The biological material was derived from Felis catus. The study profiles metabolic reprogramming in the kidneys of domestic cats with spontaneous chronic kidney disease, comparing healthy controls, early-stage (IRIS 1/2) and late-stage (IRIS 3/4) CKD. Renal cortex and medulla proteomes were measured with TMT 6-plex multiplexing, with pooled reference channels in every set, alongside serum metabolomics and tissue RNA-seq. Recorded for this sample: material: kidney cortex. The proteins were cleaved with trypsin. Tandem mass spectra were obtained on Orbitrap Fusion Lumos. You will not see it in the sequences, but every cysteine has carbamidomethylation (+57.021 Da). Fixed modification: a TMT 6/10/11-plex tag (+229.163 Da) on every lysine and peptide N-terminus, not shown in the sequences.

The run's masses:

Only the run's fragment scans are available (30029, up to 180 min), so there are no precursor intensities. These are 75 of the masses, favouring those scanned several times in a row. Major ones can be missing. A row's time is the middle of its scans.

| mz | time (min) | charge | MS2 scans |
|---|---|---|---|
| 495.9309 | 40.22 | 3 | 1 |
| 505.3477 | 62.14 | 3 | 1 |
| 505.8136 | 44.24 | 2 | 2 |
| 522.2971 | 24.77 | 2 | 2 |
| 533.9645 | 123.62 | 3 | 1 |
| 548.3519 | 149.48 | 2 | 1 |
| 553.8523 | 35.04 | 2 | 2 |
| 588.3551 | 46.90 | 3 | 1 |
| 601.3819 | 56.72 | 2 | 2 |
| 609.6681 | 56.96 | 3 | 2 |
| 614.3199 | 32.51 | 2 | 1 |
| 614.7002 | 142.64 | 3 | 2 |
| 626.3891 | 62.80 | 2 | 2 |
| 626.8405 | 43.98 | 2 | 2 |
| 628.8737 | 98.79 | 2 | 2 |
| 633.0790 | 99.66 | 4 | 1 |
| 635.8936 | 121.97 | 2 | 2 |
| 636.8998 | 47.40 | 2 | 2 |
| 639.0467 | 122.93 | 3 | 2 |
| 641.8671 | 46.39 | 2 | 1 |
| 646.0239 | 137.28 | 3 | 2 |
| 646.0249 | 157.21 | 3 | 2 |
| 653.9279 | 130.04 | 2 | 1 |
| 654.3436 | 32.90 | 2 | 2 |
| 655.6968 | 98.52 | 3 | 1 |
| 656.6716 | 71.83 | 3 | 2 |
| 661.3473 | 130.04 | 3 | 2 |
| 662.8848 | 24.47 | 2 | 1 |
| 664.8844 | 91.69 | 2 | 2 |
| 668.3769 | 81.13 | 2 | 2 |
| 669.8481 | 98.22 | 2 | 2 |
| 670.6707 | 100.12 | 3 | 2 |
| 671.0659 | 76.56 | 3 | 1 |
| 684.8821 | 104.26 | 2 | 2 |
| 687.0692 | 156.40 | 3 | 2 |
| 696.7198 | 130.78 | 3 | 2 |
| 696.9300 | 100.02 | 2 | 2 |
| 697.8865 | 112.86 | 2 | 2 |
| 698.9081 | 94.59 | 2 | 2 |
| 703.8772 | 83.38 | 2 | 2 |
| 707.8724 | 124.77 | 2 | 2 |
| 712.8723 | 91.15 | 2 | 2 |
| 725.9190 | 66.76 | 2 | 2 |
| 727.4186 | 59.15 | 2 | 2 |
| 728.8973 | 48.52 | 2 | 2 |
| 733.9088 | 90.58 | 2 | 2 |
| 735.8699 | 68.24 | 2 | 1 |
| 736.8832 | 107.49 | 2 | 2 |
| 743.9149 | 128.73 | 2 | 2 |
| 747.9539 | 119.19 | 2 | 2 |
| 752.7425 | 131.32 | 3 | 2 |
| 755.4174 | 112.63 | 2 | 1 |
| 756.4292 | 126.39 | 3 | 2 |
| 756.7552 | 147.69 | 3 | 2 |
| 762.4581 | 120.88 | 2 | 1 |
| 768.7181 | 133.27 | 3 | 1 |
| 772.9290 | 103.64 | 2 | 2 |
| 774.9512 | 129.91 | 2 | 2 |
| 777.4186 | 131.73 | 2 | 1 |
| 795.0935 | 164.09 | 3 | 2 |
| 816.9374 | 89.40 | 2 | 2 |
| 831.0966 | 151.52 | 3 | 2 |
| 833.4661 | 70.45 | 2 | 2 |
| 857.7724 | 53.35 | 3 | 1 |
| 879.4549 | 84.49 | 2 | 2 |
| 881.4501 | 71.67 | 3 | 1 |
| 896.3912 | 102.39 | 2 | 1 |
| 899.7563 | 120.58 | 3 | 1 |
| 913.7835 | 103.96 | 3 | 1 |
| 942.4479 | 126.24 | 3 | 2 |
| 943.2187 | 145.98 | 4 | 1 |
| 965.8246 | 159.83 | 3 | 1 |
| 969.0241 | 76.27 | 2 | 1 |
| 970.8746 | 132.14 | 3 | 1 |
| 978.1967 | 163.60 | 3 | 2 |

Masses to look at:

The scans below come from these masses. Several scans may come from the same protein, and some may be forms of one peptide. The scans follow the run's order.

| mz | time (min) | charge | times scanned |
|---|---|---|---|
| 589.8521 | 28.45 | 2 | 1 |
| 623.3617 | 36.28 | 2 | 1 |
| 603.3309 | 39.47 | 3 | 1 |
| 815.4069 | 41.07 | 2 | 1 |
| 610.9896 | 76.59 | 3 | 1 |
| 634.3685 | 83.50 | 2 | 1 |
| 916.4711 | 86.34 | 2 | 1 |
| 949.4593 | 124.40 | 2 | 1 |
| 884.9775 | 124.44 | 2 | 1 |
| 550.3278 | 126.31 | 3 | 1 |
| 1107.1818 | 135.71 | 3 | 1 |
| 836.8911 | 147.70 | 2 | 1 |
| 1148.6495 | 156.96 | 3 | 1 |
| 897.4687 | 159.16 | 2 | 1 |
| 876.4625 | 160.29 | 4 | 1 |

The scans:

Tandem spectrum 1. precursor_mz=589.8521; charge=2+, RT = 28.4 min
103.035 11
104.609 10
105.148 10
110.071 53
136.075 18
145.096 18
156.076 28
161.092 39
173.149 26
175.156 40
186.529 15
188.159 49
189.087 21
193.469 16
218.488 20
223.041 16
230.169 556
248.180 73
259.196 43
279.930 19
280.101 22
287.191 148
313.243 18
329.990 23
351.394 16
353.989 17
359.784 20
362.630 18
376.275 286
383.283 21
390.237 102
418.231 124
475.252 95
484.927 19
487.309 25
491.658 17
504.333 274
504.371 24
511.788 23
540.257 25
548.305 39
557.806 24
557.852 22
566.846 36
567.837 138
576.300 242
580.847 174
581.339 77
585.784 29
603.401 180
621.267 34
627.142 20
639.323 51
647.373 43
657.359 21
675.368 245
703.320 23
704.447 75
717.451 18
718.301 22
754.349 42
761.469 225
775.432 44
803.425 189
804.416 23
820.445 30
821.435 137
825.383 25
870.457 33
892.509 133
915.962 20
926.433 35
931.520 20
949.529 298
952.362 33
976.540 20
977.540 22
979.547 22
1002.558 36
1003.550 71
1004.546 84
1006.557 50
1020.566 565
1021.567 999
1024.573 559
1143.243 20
Best match: GMGTVQK
Chance of being right: 99%
Also possible: -
Protein: 60S ribosomal protein L21 (LOC101092708, A0ABI7Z9L7)
Peak identities: whole tag = 230.169, a1 = 259.196, b1 = 287.191, y1 = 376.275, a2 = 390.237, b2 = 418.231, b3 = 475.252, y2-NH3 = 487.309, y2 = 504.333, a4 = 548.305, b4 = 576.300, precursor-H2O(2+) = 580.847, precursor-NH3(2+) = 581.339, y3 = 603.401, a5 = 647.373, b5-H2O = 657.359, b5 = 675.368, y4 = 704.447, y5 = 761.469, a6 = 775.432, b6 = 803.425, y6 = 892.509

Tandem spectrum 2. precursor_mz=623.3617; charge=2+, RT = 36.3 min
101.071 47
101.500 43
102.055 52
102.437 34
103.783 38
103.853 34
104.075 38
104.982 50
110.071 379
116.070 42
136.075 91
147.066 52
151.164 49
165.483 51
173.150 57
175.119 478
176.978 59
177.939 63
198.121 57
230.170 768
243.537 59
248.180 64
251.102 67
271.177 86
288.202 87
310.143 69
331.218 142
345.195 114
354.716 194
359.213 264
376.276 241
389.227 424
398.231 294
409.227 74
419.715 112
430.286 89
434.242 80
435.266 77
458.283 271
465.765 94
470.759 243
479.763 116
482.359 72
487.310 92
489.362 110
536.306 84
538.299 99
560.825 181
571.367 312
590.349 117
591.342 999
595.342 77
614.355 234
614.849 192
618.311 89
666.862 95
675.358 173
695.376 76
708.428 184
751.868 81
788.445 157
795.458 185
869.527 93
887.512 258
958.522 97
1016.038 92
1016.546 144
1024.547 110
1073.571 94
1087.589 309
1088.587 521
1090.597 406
Best match: EVLHSYLR
Chance of being right: 99%
Also possible: -
Protein: Alpha-MPP (PMPCA, A0ABI8A4T2)
Peak identities: imm. E = 102.055, imm. H = 110.071, imm. Y = 136.075, y1 = 175.119, whole tag = 230.170, internal-SY = 251.102, y2-NH3 = 271.177, y2 = 288.202, a1 = 331.218, b4(2+) = 354.716, b1 = 359.213, b5-H2O(2+) = 389.227, b5(2+) = 398.231, a2 = 430.286, y3-NH3 = 434.242, b2 = 458.283, b6-H2O(2+) = 470.759, b6(2+) = 479.763, b7(2+) = 536.306, y4 = 538.299, b3 = 571.367, precursor-H2O(2+) = 614.355, precursor-NH3(2+) = 614.849, y5 = 675.358, b4 = 708.428, y6 = 788.445, b5 = 795.458, y7 = 887.512, b6 = 958.522

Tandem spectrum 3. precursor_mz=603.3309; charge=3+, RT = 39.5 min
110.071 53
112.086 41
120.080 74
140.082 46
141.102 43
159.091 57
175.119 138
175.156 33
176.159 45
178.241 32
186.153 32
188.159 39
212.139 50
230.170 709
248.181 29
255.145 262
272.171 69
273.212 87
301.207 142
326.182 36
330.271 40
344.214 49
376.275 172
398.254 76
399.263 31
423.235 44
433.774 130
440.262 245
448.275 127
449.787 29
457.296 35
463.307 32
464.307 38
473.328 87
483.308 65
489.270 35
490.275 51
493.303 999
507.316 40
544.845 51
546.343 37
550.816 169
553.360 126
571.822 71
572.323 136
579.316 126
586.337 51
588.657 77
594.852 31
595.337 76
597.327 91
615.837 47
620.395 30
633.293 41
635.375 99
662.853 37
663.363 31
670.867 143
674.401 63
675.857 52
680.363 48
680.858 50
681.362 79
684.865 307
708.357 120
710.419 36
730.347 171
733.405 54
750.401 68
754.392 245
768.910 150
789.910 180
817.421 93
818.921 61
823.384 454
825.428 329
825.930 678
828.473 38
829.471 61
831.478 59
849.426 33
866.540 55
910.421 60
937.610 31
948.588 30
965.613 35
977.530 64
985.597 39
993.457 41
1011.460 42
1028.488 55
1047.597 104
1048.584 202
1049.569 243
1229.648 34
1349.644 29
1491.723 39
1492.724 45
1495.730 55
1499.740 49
Best match: AFMEDSTKPAPR
Chance of being right: 99%
Also possible: -
Protein: Olfactomedin-like domain-containing protein (OLFML1, A0ABI7ZG61)
Peak identities: imm. R-NH3 = 112.086, imm. F = 120.080, y1 = 175.119, whole tag = 230.170, y2-NH3 = 255.145, y2 = 272.171, a1 = 273.212, b1 = 301.207, y3-NH3 = 326.182, y5(2+) = 399.263, y4-NH3 = 423.235, y4 = 440.262, b2 = 448.275, y6(2+) = 449.787, y7(2+) = 493.303, internal-STK = 546.343, y8(2+) = 550.816, b3 = 579.316, precursor-H2O(3+) = 597.327, b8-H2O(2+) = 675.857, a4 = 680.363, y10(2+) = 680.858, y10(2+)+i = 681.362, b8(2+) = 684.865, b4 = 708.357, y11(2+) = 754.392, b10(2+) = 768.910, b5 = 823.384, b6 = 910.421, y7 = 985.597, b7-H2O = 993.457, b7 = 1011.460

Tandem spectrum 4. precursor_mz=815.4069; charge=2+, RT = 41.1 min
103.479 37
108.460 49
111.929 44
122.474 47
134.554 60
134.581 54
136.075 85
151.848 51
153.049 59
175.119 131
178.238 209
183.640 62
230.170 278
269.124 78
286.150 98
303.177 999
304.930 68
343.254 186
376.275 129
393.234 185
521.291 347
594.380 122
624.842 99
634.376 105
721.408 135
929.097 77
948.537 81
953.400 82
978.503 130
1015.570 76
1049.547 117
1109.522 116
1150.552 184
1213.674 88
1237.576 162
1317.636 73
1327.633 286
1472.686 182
Best match: YQISQEAYDQR
Chance of being right: 99%
Also possible: -
Protein: Tubulin folding cofactor B (TBCB, A0ABI7ZX21)
Peak identities: imm. Y = 136.075, y1 = 175.119, whole tag = 230.170, y2-NH3 = 286.150, y2 = 303.177, b1 = 393.234, b2 = 521.291, b3 = 634.376, b4 = 721.408, b6 = 978.503, b7 = 1049.547, y9 = 1109.522, y10 = 1237.576, b9 = 1327.633

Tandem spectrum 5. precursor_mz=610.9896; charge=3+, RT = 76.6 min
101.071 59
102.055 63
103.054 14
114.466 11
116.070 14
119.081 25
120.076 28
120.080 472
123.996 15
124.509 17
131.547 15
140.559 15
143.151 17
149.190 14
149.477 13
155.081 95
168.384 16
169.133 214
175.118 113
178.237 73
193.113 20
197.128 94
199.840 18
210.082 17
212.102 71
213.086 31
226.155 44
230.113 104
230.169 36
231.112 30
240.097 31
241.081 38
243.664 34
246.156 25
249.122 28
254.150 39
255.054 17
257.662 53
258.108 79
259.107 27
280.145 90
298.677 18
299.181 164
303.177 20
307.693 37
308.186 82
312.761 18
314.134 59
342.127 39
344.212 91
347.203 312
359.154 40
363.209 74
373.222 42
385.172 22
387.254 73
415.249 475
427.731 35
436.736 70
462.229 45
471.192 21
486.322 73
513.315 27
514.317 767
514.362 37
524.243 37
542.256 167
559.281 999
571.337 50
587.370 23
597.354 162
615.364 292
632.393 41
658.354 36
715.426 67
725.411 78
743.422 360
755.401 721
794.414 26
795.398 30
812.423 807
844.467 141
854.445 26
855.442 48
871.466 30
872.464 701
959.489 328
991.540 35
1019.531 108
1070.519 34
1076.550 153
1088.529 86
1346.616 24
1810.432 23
Best match: NAVTQEFGPVPDTAR
Chance of being right: 99%
Also possible: -
Protein: Aconitate hydratase, mitochondrial (ACO2, A0ABI8ADN6)
Peak identities: imm. Q = 101.071, imm. E = 102.055, imm. F = 120.080, internal-GP = 155.081, internal-PV-CO = 169.133, y1 = 175.118, internal-PV = 197.128, internal-TQ-H2O = 212.102, internal-PD = 213.086, internal-TQ = 230.113, whole tag = 230.169, internal-QE-H2O = 240.097, y2 = 246.156, internal-GPV = 254.150, internal-QE = 258.108, y5(2+) = 280.145, internal-PDT = 314.134, b1 = 344.212, y3 = 347.203, internal-TQE = 359.154, internal-PDTA = 385.172, a2 = 387.254, b2 = 415.249, y4 = 462.229, a3 = 486.322, b3 = 514.317, y5-NH3 = 542.256, y5 = 559.281, a4 = 587.370, b4-H2O = 597.354, b4 = 615.364, y6 = 658.354, a5 = 715.426, b5-H2O = 725.411, b5 = 743.422, y7 = 755.401, y8-H2O = 794.414, y8-NH3 = 795.398, y8 = 812.423, a6 = 844.467, b6-H2O = 854.445, b6-NH3 = 855.442, b6 = 872.464, y9 = 959.489, a7 = 991.540, b7 = 1019.531, y10-H2O = 1070.519, b8 = 1076.550, y10 = 1088.529

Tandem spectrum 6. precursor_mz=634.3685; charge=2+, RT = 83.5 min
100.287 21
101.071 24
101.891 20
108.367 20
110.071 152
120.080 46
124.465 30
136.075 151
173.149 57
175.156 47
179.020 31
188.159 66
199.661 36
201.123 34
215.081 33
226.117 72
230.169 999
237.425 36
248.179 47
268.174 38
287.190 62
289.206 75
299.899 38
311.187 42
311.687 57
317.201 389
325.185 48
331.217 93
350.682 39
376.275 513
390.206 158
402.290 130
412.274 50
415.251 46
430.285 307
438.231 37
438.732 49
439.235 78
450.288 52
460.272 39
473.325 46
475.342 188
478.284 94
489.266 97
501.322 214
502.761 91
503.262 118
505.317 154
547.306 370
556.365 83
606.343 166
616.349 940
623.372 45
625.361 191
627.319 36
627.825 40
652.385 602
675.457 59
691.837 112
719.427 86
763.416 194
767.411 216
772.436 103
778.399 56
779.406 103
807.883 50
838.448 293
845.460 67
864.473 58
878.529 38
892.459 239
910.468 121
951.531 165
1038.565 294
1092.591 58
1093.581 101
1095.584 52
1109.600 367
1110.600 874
Best match: SLADFEK
Chance of being right: 99%
Also possible: -
Protein: PCI domain-containing protein (PSMD11, A0ABI7XZ17)
Peak identities: imm. F = 120.080, whole tag = 230.169, a1 = 289.206, b1 = 317.201, y1 = 376.275, a2 = 402.290, b2-H2O = 412.274, b2 = 430.285, a3 = 473.325, b3 = 501.322, y2 = 505.317, b4 = 616.349, precursor-H2O(2+) = 625.361, y3 = 652.385, b5 = 763.416, y4 = 767.411, y5 = 838.448, b6 = 892.459, y6 = 951.531

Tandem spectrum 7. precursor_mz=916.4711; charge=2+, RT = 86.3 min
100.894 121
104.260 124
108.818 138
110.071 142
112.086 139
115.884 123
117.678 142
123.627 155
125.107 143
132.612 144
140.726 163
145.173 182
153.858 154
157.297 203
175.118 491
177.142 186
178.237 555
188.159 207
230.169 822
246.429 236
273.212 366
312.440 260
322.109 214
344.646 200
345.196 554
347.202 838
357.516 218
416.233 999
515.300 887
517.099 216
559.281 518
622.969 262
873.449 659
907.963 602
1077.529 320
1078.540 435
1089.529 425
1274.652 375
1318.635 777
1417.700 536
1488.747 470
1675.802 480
Compared with scan 5, this peptide measures about 0.98 Da heavier. Recurring here: scan 5's y1, y3 and y5. Moved by the same mass: that scan's b1 to 345.196, b2 to 416.233, b3 to 515.300, b6 to 873.449, b8 to 1077.529.
Best match: N(deam)AVTQEFGPVPDTAR
Chance of being right: 99%
Also possible: -
Protein: Aconitate hydratase, mitochondrial (ACO2, A0ABI8ADN6)
Peak identities: imm. R-NH3 = 112.086, y1 = 175.118, whole tag = 230.169, b1 = 345.196, y3 = 347.202, b2 = 416.233, b3 = 515.300, y5 = 559.281, b6 = 873.449, precursor-NH3(2+) = 907.963, b8 = 1077.529

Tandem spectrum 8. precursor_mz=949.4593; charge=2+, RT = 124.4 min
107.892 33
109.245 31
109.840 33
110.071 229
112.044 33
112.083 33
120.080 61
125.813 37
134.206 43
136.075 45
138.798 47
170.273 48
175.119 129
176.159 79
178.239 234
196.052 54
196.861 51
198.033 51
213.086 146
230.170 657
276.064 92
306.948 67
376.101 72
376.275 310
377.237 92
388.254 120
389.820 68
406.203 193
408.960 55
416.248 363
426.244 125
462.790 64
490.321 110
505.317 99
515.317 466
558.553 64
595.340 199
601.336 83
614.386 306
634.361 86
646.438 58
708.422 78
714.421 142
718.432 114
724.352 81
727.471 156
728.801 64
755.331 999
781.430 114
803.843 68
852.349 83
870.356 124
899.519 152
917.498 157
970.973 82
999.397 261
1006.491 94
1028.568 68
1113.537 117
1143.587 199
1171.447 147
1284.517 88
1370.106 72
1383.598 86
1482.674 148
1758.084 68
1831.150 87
Best match: WVVIGDEN(deam)YGEGSSR
Chance of being right: 99%
Also possible: -
Protein: Aconitate hydratase, mitochondrial (ACO2, A0ABI8ADN6)
Peak identities: imm. Y = 136.075, y1 = 175.119, whole tag = 230.170, a1 = 388.254, y4 = 406.203, b1 = 416.248, b2 = 515.317, b3 = 614.386, b4 = 727.471, y7 = 755.331, y8-H2O = 852.349, y8 = 870.356, b6 = 899.519, y9 = 999.397, b7 = 1028.568, b8 = 1143.587, y11 = 1171.447, y13 = 1383.598, y14 = 1482.674

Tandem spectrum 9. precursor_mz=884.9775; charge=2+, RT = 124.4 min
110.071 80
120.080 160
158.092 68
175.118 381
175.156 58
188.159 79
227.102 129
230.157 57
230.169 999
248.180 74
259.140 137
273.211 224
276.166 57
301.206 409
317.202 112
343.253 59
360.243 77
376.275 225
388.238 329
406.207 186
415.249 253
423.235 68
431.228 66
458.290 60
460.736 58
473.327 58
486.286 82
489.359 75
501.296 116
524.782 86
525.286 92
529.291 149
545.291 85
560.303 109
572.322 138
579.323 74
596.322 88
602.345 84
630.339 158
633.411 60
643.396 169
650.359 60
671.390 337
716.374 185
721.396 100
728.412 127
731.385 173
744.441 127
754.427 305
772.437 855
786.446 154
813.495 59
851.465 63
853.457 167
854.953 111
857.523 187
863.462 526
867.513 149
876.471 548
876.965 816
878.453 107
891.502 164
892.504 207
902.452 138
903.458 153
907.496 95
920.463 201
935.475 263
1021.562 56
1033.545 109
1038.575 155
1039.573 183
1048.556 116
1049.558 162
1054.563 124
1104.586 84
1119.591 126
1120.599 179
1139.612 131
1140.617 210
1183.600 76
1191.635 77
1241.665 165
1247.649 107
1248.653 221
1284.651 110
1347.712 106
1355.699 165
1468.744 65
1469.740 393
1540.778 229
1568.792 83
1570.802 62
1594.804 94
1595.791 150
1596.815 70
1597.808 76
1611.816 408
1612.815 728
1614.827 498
Best match: ANNTTFGLAAGVFTR
Chance of being right: 99%
Also possible: -
Protein: Aldehyde dehydrogenase domain-containing protein (ALDH9A1, A0ABI7W1M2)
Peak identities: imm. F = 120.080, y1-NH3 = 158.092, y1 = 175.118, whole tag = 230.169, y2-NH3 = 259.140, a1 = 273.211, y2 = 276.166, b1 = 301.206, y3-NH3 = 406.207, b2 = 415.249, y3 = 423.235, a3 = 501.296, b3 = 529.291, y5 = 579.323, a4 = 602.345, b4 = 630.339, y6 = 650.359, y7 = 721.396, b5 = 731.385, precursor-NH3(2+) = 876.471, b6 = 878.453, y9 = 891.502, b7 = 935.475, y10 = 1038.575, y10+i = 1039.573, b8 = 1048.556, b9 = 1119.591, y11 = 1139.612, b11 = 1247.649, y14 = 1468.744

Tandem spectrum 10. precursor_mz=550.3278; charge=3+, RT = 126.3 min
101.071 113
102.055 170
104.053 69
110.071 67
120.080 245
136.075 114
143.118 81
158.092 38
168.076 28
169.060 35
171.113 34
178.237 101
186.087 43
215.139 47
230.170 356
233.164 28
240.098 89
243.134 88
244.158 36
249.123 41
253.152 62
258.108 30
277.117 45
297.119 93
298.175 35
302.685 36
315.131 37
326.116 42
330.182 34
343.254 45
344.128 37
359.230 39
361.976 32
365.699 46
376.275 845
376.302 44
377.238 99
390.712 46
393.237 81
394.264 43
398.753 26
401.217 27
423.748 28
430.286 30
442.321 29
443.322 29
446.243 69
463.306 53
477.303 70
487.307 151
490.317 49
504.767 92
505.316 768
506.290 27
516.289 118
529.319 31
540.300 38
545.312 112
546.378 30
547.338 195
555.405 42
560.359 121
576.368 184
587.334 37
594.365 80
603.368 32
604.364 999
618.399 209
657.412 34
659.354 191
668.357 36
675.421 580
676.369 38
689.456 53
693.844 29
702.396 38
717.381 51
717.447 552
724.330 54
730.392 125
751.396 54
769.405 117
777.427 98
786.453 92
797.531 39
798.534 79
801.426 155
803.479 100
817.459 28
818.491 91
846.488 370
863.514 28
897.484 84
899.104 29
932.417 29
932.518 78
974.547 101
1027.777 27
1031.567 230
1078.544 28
Best match: FQVLEQGLEK
Chance of being right: 99%
Also possible: -
Protein: Olfactomedin-like domain-containing protein (OLFML1, A0ABI7ZG61)
Peak identities: imm. Q = 101.071, imm. E = 102.055, imm. F = 120.080, internal-GL-CO = 143.118, internal-QG-CO = 158.092, internal-GL = 171.113, internal-QG = 186.087, internal-LE-CO = 215.139, whole tag = 230.170, internal-EQ-H2O = 240.098, internal-LE = 243.134, y2-H2O(2+) = 244.158, internal-EQ = 258.108, internal-EQG-H2O = 297.119, internal-EQG = 315.131, y1 = 376.275, b1 = 377.238, y5-H2O(2+) = 393.237, a2 = 477.303, y2-H2O = 487.307, y2 = 505.316, a3 = 576.368, b3-NH3 = 587.334, b3 = 604.364, y3 = 618.399, y4-H2O = 657.412, y4 = 675.421, a4 = 689.456, b4 = 717.447, y5-NH3 = 786.453, y5 = 803.479, a5 = 818.491, b5 = 846.488, y6 = 932.518, b6 = 974.547, b7 = 1031.567

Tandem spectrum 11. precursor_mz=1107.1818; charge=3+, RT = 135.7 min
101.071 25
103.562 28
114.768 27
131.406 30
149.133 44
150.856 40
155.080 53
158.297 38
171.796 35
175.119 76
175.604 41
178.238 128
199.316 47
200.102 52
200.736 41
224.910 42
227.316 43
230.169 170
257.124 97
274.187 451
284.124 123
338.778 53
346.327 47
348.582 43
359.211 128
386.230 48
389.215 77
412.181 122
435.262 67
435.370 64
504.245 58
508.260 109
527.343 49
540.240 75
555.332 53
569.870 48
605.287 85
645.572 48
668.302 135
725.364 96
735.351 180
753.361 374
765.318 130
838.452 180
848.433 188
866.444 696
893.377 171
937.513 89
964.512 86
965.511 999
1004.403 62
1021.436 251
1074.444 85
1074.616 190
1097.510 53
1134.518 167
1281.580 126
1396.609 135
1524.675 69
Best match: unknown

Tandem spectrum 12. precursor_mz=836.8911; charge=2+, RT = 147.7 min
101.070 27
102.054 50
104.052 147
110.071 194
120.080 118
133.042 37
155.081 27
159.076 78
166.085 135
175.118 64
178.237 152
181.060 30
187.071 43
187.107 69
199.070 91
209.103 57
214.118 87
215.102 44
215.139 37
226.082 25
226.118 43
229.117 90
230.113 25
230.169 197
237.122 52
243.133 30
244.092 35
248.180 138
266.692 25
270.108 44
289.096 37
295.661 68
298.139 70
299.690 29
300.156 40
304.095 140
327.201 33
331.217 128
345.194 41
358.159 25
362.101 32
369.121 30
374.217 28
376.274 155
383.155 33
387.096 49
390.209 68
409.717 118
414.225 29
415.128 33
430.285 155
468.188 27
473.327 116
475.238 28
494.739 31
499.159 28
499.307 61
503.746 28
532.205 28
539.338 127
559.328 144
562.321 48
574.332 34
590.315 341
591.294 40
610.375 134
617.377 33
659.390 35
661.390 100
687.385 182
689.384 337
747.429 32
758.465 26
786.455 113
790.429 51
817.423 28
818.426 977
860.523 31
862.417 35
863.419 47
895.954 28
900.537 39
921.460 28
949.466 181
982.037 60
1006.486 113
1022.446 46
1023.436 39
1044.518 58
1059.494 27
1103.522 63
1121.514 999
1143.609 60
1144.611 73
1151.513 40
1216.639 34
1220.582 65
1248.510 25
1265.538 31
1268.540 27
Best match: TVCVEMGDVESAF
Chance of being right: 99%
Also possible: -
Protein: Aldehyde dehydrogenase domain-containing protein (ALDH9A1, A0ABI7W1M2)
Peak identities: imm. E = 102.054, imm. M = 104.052, imm. F = 120.080, imm. C(cam) = 133.042, internal-SA = 159.076, y1 = 166.085, internal-DV-CO = 187.107, internal-DV = 215.102, internal-VE = 229.117, whole tag = 230.169, y2 = 237.122, internal-MGD = 304.095, b1 = 331.217, b2 = 430.285, a3 = 562.321, b3 = 590.315, a4 = 661.390, b4 = 689.384, a5 = 790.429, b5 = 818.426, b6 = 949.466, b7 = 1006.486, b8 = 1121.514, b9 = 1220.582
Looks chimeric with: TLDQVLEDVDQCCQALSQR, 3+, precursor 836.41. Ions: y1 = 175.118, y3 = 390.209, b3 = 559.328, y5 = 574.332, b4 = 687.385, b5 = 786.455, y7 = 862.417, y8 = 1022.446, b8 = 1143.609, y10 = 1265.538

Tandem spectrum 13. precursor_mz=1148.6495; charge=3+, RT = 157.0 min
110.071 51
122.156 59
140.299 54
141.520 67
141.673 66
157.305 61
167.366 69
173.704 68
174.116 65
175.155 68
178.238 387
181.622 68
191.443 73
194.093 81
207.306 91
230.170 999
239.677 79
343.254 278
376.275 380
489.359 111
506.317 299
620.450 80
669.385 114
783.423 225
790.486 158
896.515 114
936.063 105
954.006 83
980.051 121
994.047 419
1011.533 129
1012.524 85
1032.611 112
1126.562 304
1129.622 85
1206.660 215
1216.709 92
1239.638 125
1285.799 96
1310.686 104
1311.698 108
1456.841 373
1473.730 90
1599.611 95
Best match: LYYNLDDIAYVGKPLVDIETEALK via the M+1 peak
Chance of being right: 99%
Also possible: -
Protein: Dihydrolipoamide acetyltransferase component of pyruvate dehydrogenase complex (DBT, A0ABI7YYP4)
Peak identities: whole tag = 230.170, b1 = 343.254, y1 = 376.275, y2 = 489.359, b2 = 506.317, b3 = 669.385, b4 = 783.423, y5 = 790.486, b5 = 896.515, y13(2+) = 936.063, b13(2+) = 994.047, b6 = 1011.533, y7 = 1032.611, b7 = 1126.562, y8-H2O = 1129.622, y18(2+) = 1216.709, b8 = 1239.638, b9 = 1310.686, b9+i = 1311.698, y11 = 1456.841, b10 = 1473.730

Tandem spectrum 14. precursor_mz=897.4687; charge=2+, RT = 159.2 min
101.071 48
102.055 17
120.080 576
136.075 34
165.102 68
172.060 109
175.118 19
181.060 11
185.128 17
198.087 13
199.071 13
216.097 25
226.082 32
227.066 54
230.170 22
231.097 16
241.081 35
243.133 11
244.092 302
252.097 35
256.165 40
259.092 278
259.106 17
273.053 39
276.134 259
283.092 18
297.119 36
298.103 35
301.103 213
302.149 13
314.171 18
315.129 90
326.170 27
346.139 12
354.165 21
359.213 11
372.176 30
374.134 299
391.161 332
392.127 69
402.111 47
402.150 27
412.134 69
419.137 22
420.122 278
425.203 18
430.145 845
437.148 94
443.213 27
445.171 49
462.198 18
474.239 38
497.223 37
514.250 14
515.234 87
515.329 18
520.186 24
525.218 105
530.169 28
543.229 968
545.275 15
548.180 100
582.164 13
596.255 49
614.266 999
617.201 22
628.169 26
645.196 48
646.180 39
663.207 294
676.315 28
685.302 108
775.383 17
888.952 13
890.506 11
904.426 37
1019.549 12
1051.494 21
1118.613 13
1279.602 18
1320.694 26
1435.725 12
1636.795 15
Best match: EDAMVEFVELLNR
Chance of being right: 90%
Also possible: -
Protein: Acyl-CoA binding domain containing 3 (ACBD3, A0ABI7WT68)
Peak identities: imm. E = 102.055, imm. F = 120.080, y1 = 175.118, whole tag = 230.170, b1 = 359.213, b2 = 474.239, y4 = 515.329, b3 = 545.275, b4 = 676.315, b5 = 775.383, precursor-NH3(2+) = 888.952, y7 = 890.506, b6 = 904.426, y8 = 1019.549, b7 = 1051.494, y9 = 1118.613, b9 = 1279.602, y11 = 1320.694, y12 = 1435.725

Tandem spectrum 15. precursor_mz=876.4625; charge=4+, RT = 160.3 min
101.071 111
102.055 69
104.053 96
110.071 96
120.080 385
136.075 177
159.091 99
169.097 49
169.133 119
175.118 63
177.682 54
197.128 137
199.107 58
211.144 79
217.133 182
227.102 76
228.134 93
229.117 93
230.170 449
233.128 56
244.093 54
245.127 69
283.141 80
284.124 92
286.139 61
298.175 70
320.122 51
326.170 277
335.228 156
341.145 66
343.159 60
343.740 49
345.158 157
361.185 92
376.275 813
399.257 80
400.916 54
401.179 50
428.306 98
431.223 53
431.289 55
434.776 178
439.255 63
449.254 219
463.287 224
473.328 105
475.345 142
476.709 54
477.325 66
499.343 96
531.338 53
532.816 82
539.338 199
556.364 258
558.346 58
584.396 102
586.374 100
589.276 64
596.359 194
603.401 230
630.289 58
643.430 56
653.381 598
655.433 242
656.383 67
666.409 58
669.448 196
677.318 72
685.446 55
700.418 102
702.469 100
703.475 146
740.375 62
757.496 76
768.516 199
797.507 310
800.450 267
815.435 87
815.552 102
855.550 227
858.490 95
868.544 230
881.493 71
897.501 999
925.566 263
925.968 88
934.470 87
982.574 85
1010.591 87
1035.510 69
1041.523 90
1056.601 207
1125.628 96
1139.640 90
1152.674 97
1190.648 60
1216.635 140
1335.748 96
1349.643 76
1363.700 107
Best match: VVAGLQAGMCFINNYNVSPVELPFGGYK
Chance of being right: 99%
Also possible: -
Protein: Aldehyde dehydrogenase domain-containing protein (ALDH9A1, A0ABI7W1M2)
Peak identities: imm. Q = 101.071, imm. E = 102.055, imm. M = 104.053, imm. F = 120.080, imm. Y = 136.075, internal-PV-CO = 169.133, internal-PV = 197.128, internal-LP = 211.144, internal-PF-CO = 217.133, internal-IN = 228.134, internal-VE = 229.117, whole tag = 230.170, internal-PF = 245.127, internal-PVE = 326.170, y1 = 376.275, b2 = 428.306, internal-PVEL = 439.255, y6(2+) = 449.254, b3 = 499.343, y2 = 539.338, b4 = 556.364, y3 = 596.359, y4 = 653.381, b5 = 669.448, b6 = 797.507, y5 = 800.450, b7 = 868.544, y6 = 897.501, b8 = 925.566, y7 = 1010.591, b9 = 1056.601, b10 = 1216.635, y10 = 1335.748, b11 = 1363.700

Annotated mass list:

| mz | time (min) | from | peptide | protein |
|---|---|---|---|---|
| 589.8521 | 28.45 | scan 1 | GMGTVQK | 60S ribosomal protein L21 (A0ABI7Z9L7) |
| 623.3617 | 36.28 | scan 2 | EVLHSYLR | PMPCA |
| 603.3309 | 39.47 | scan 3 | AFMEDSTKPAPR | OLFML1 |
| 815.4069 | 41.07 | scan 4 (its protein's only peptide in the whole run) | YQISQEAYDQR | TBCB (rests on one peptide) |
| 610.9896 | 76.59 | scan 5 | NAVTQEFGPVPDTAR | ACO2 |
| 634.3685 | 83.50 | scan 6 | SLADFEK | PSMD11 |
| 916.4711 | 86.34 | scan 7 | N(deam)AVTQEFGPVPDTAR | ACO2 |
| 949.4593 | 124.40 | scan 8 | WVVIGDEN(deam)YGEGSSR | ACO2 |
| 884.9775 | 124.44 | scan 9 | ANNTTFGLAAGVFTR | ALDH9A1 |
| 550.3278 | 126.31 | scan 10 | FQVLEQGLEK | OLFML1 |
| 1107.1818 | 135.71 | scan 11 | no label | - |
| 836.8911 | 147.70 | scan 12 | TVCVEMGDVESAF | ALDH9A1 |
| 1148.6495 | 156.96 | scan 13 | LYYNLDDIAYVGKPLVDIETEALK via the M+1 peak | DBT |
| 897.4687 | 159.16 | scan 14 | EDAMVEFVELLNR | ACBD3 |
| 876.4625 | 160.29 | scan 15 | VVAGLQAGMCFINNYNVSPVELPFGGYK | ALDH9A1 |

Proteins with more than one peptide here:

- Scans 3 and 10: 2 peptides of Olfactomedin-like domain-containing protein (OLFML1, A0ABI7ZG61). These scans cover residues 38-47 and 248-259 of its 456 residues.
- Scans 5, 7 and 8: 2 peptides of Aconitate hydratase, mitochondrial (ACO2, A0ABI8ADN6). These scans cover residues 641-655 and 664-678 of its 788 residues.
- Scans 9, 12 and 15: 3 peptides of Aldehyde dehydrogenase domain-containing protein (ALDH9A1, A0ABI7W1M2). These scans cover residues 436-450, 458-485 and 506-518 of its 518 residues.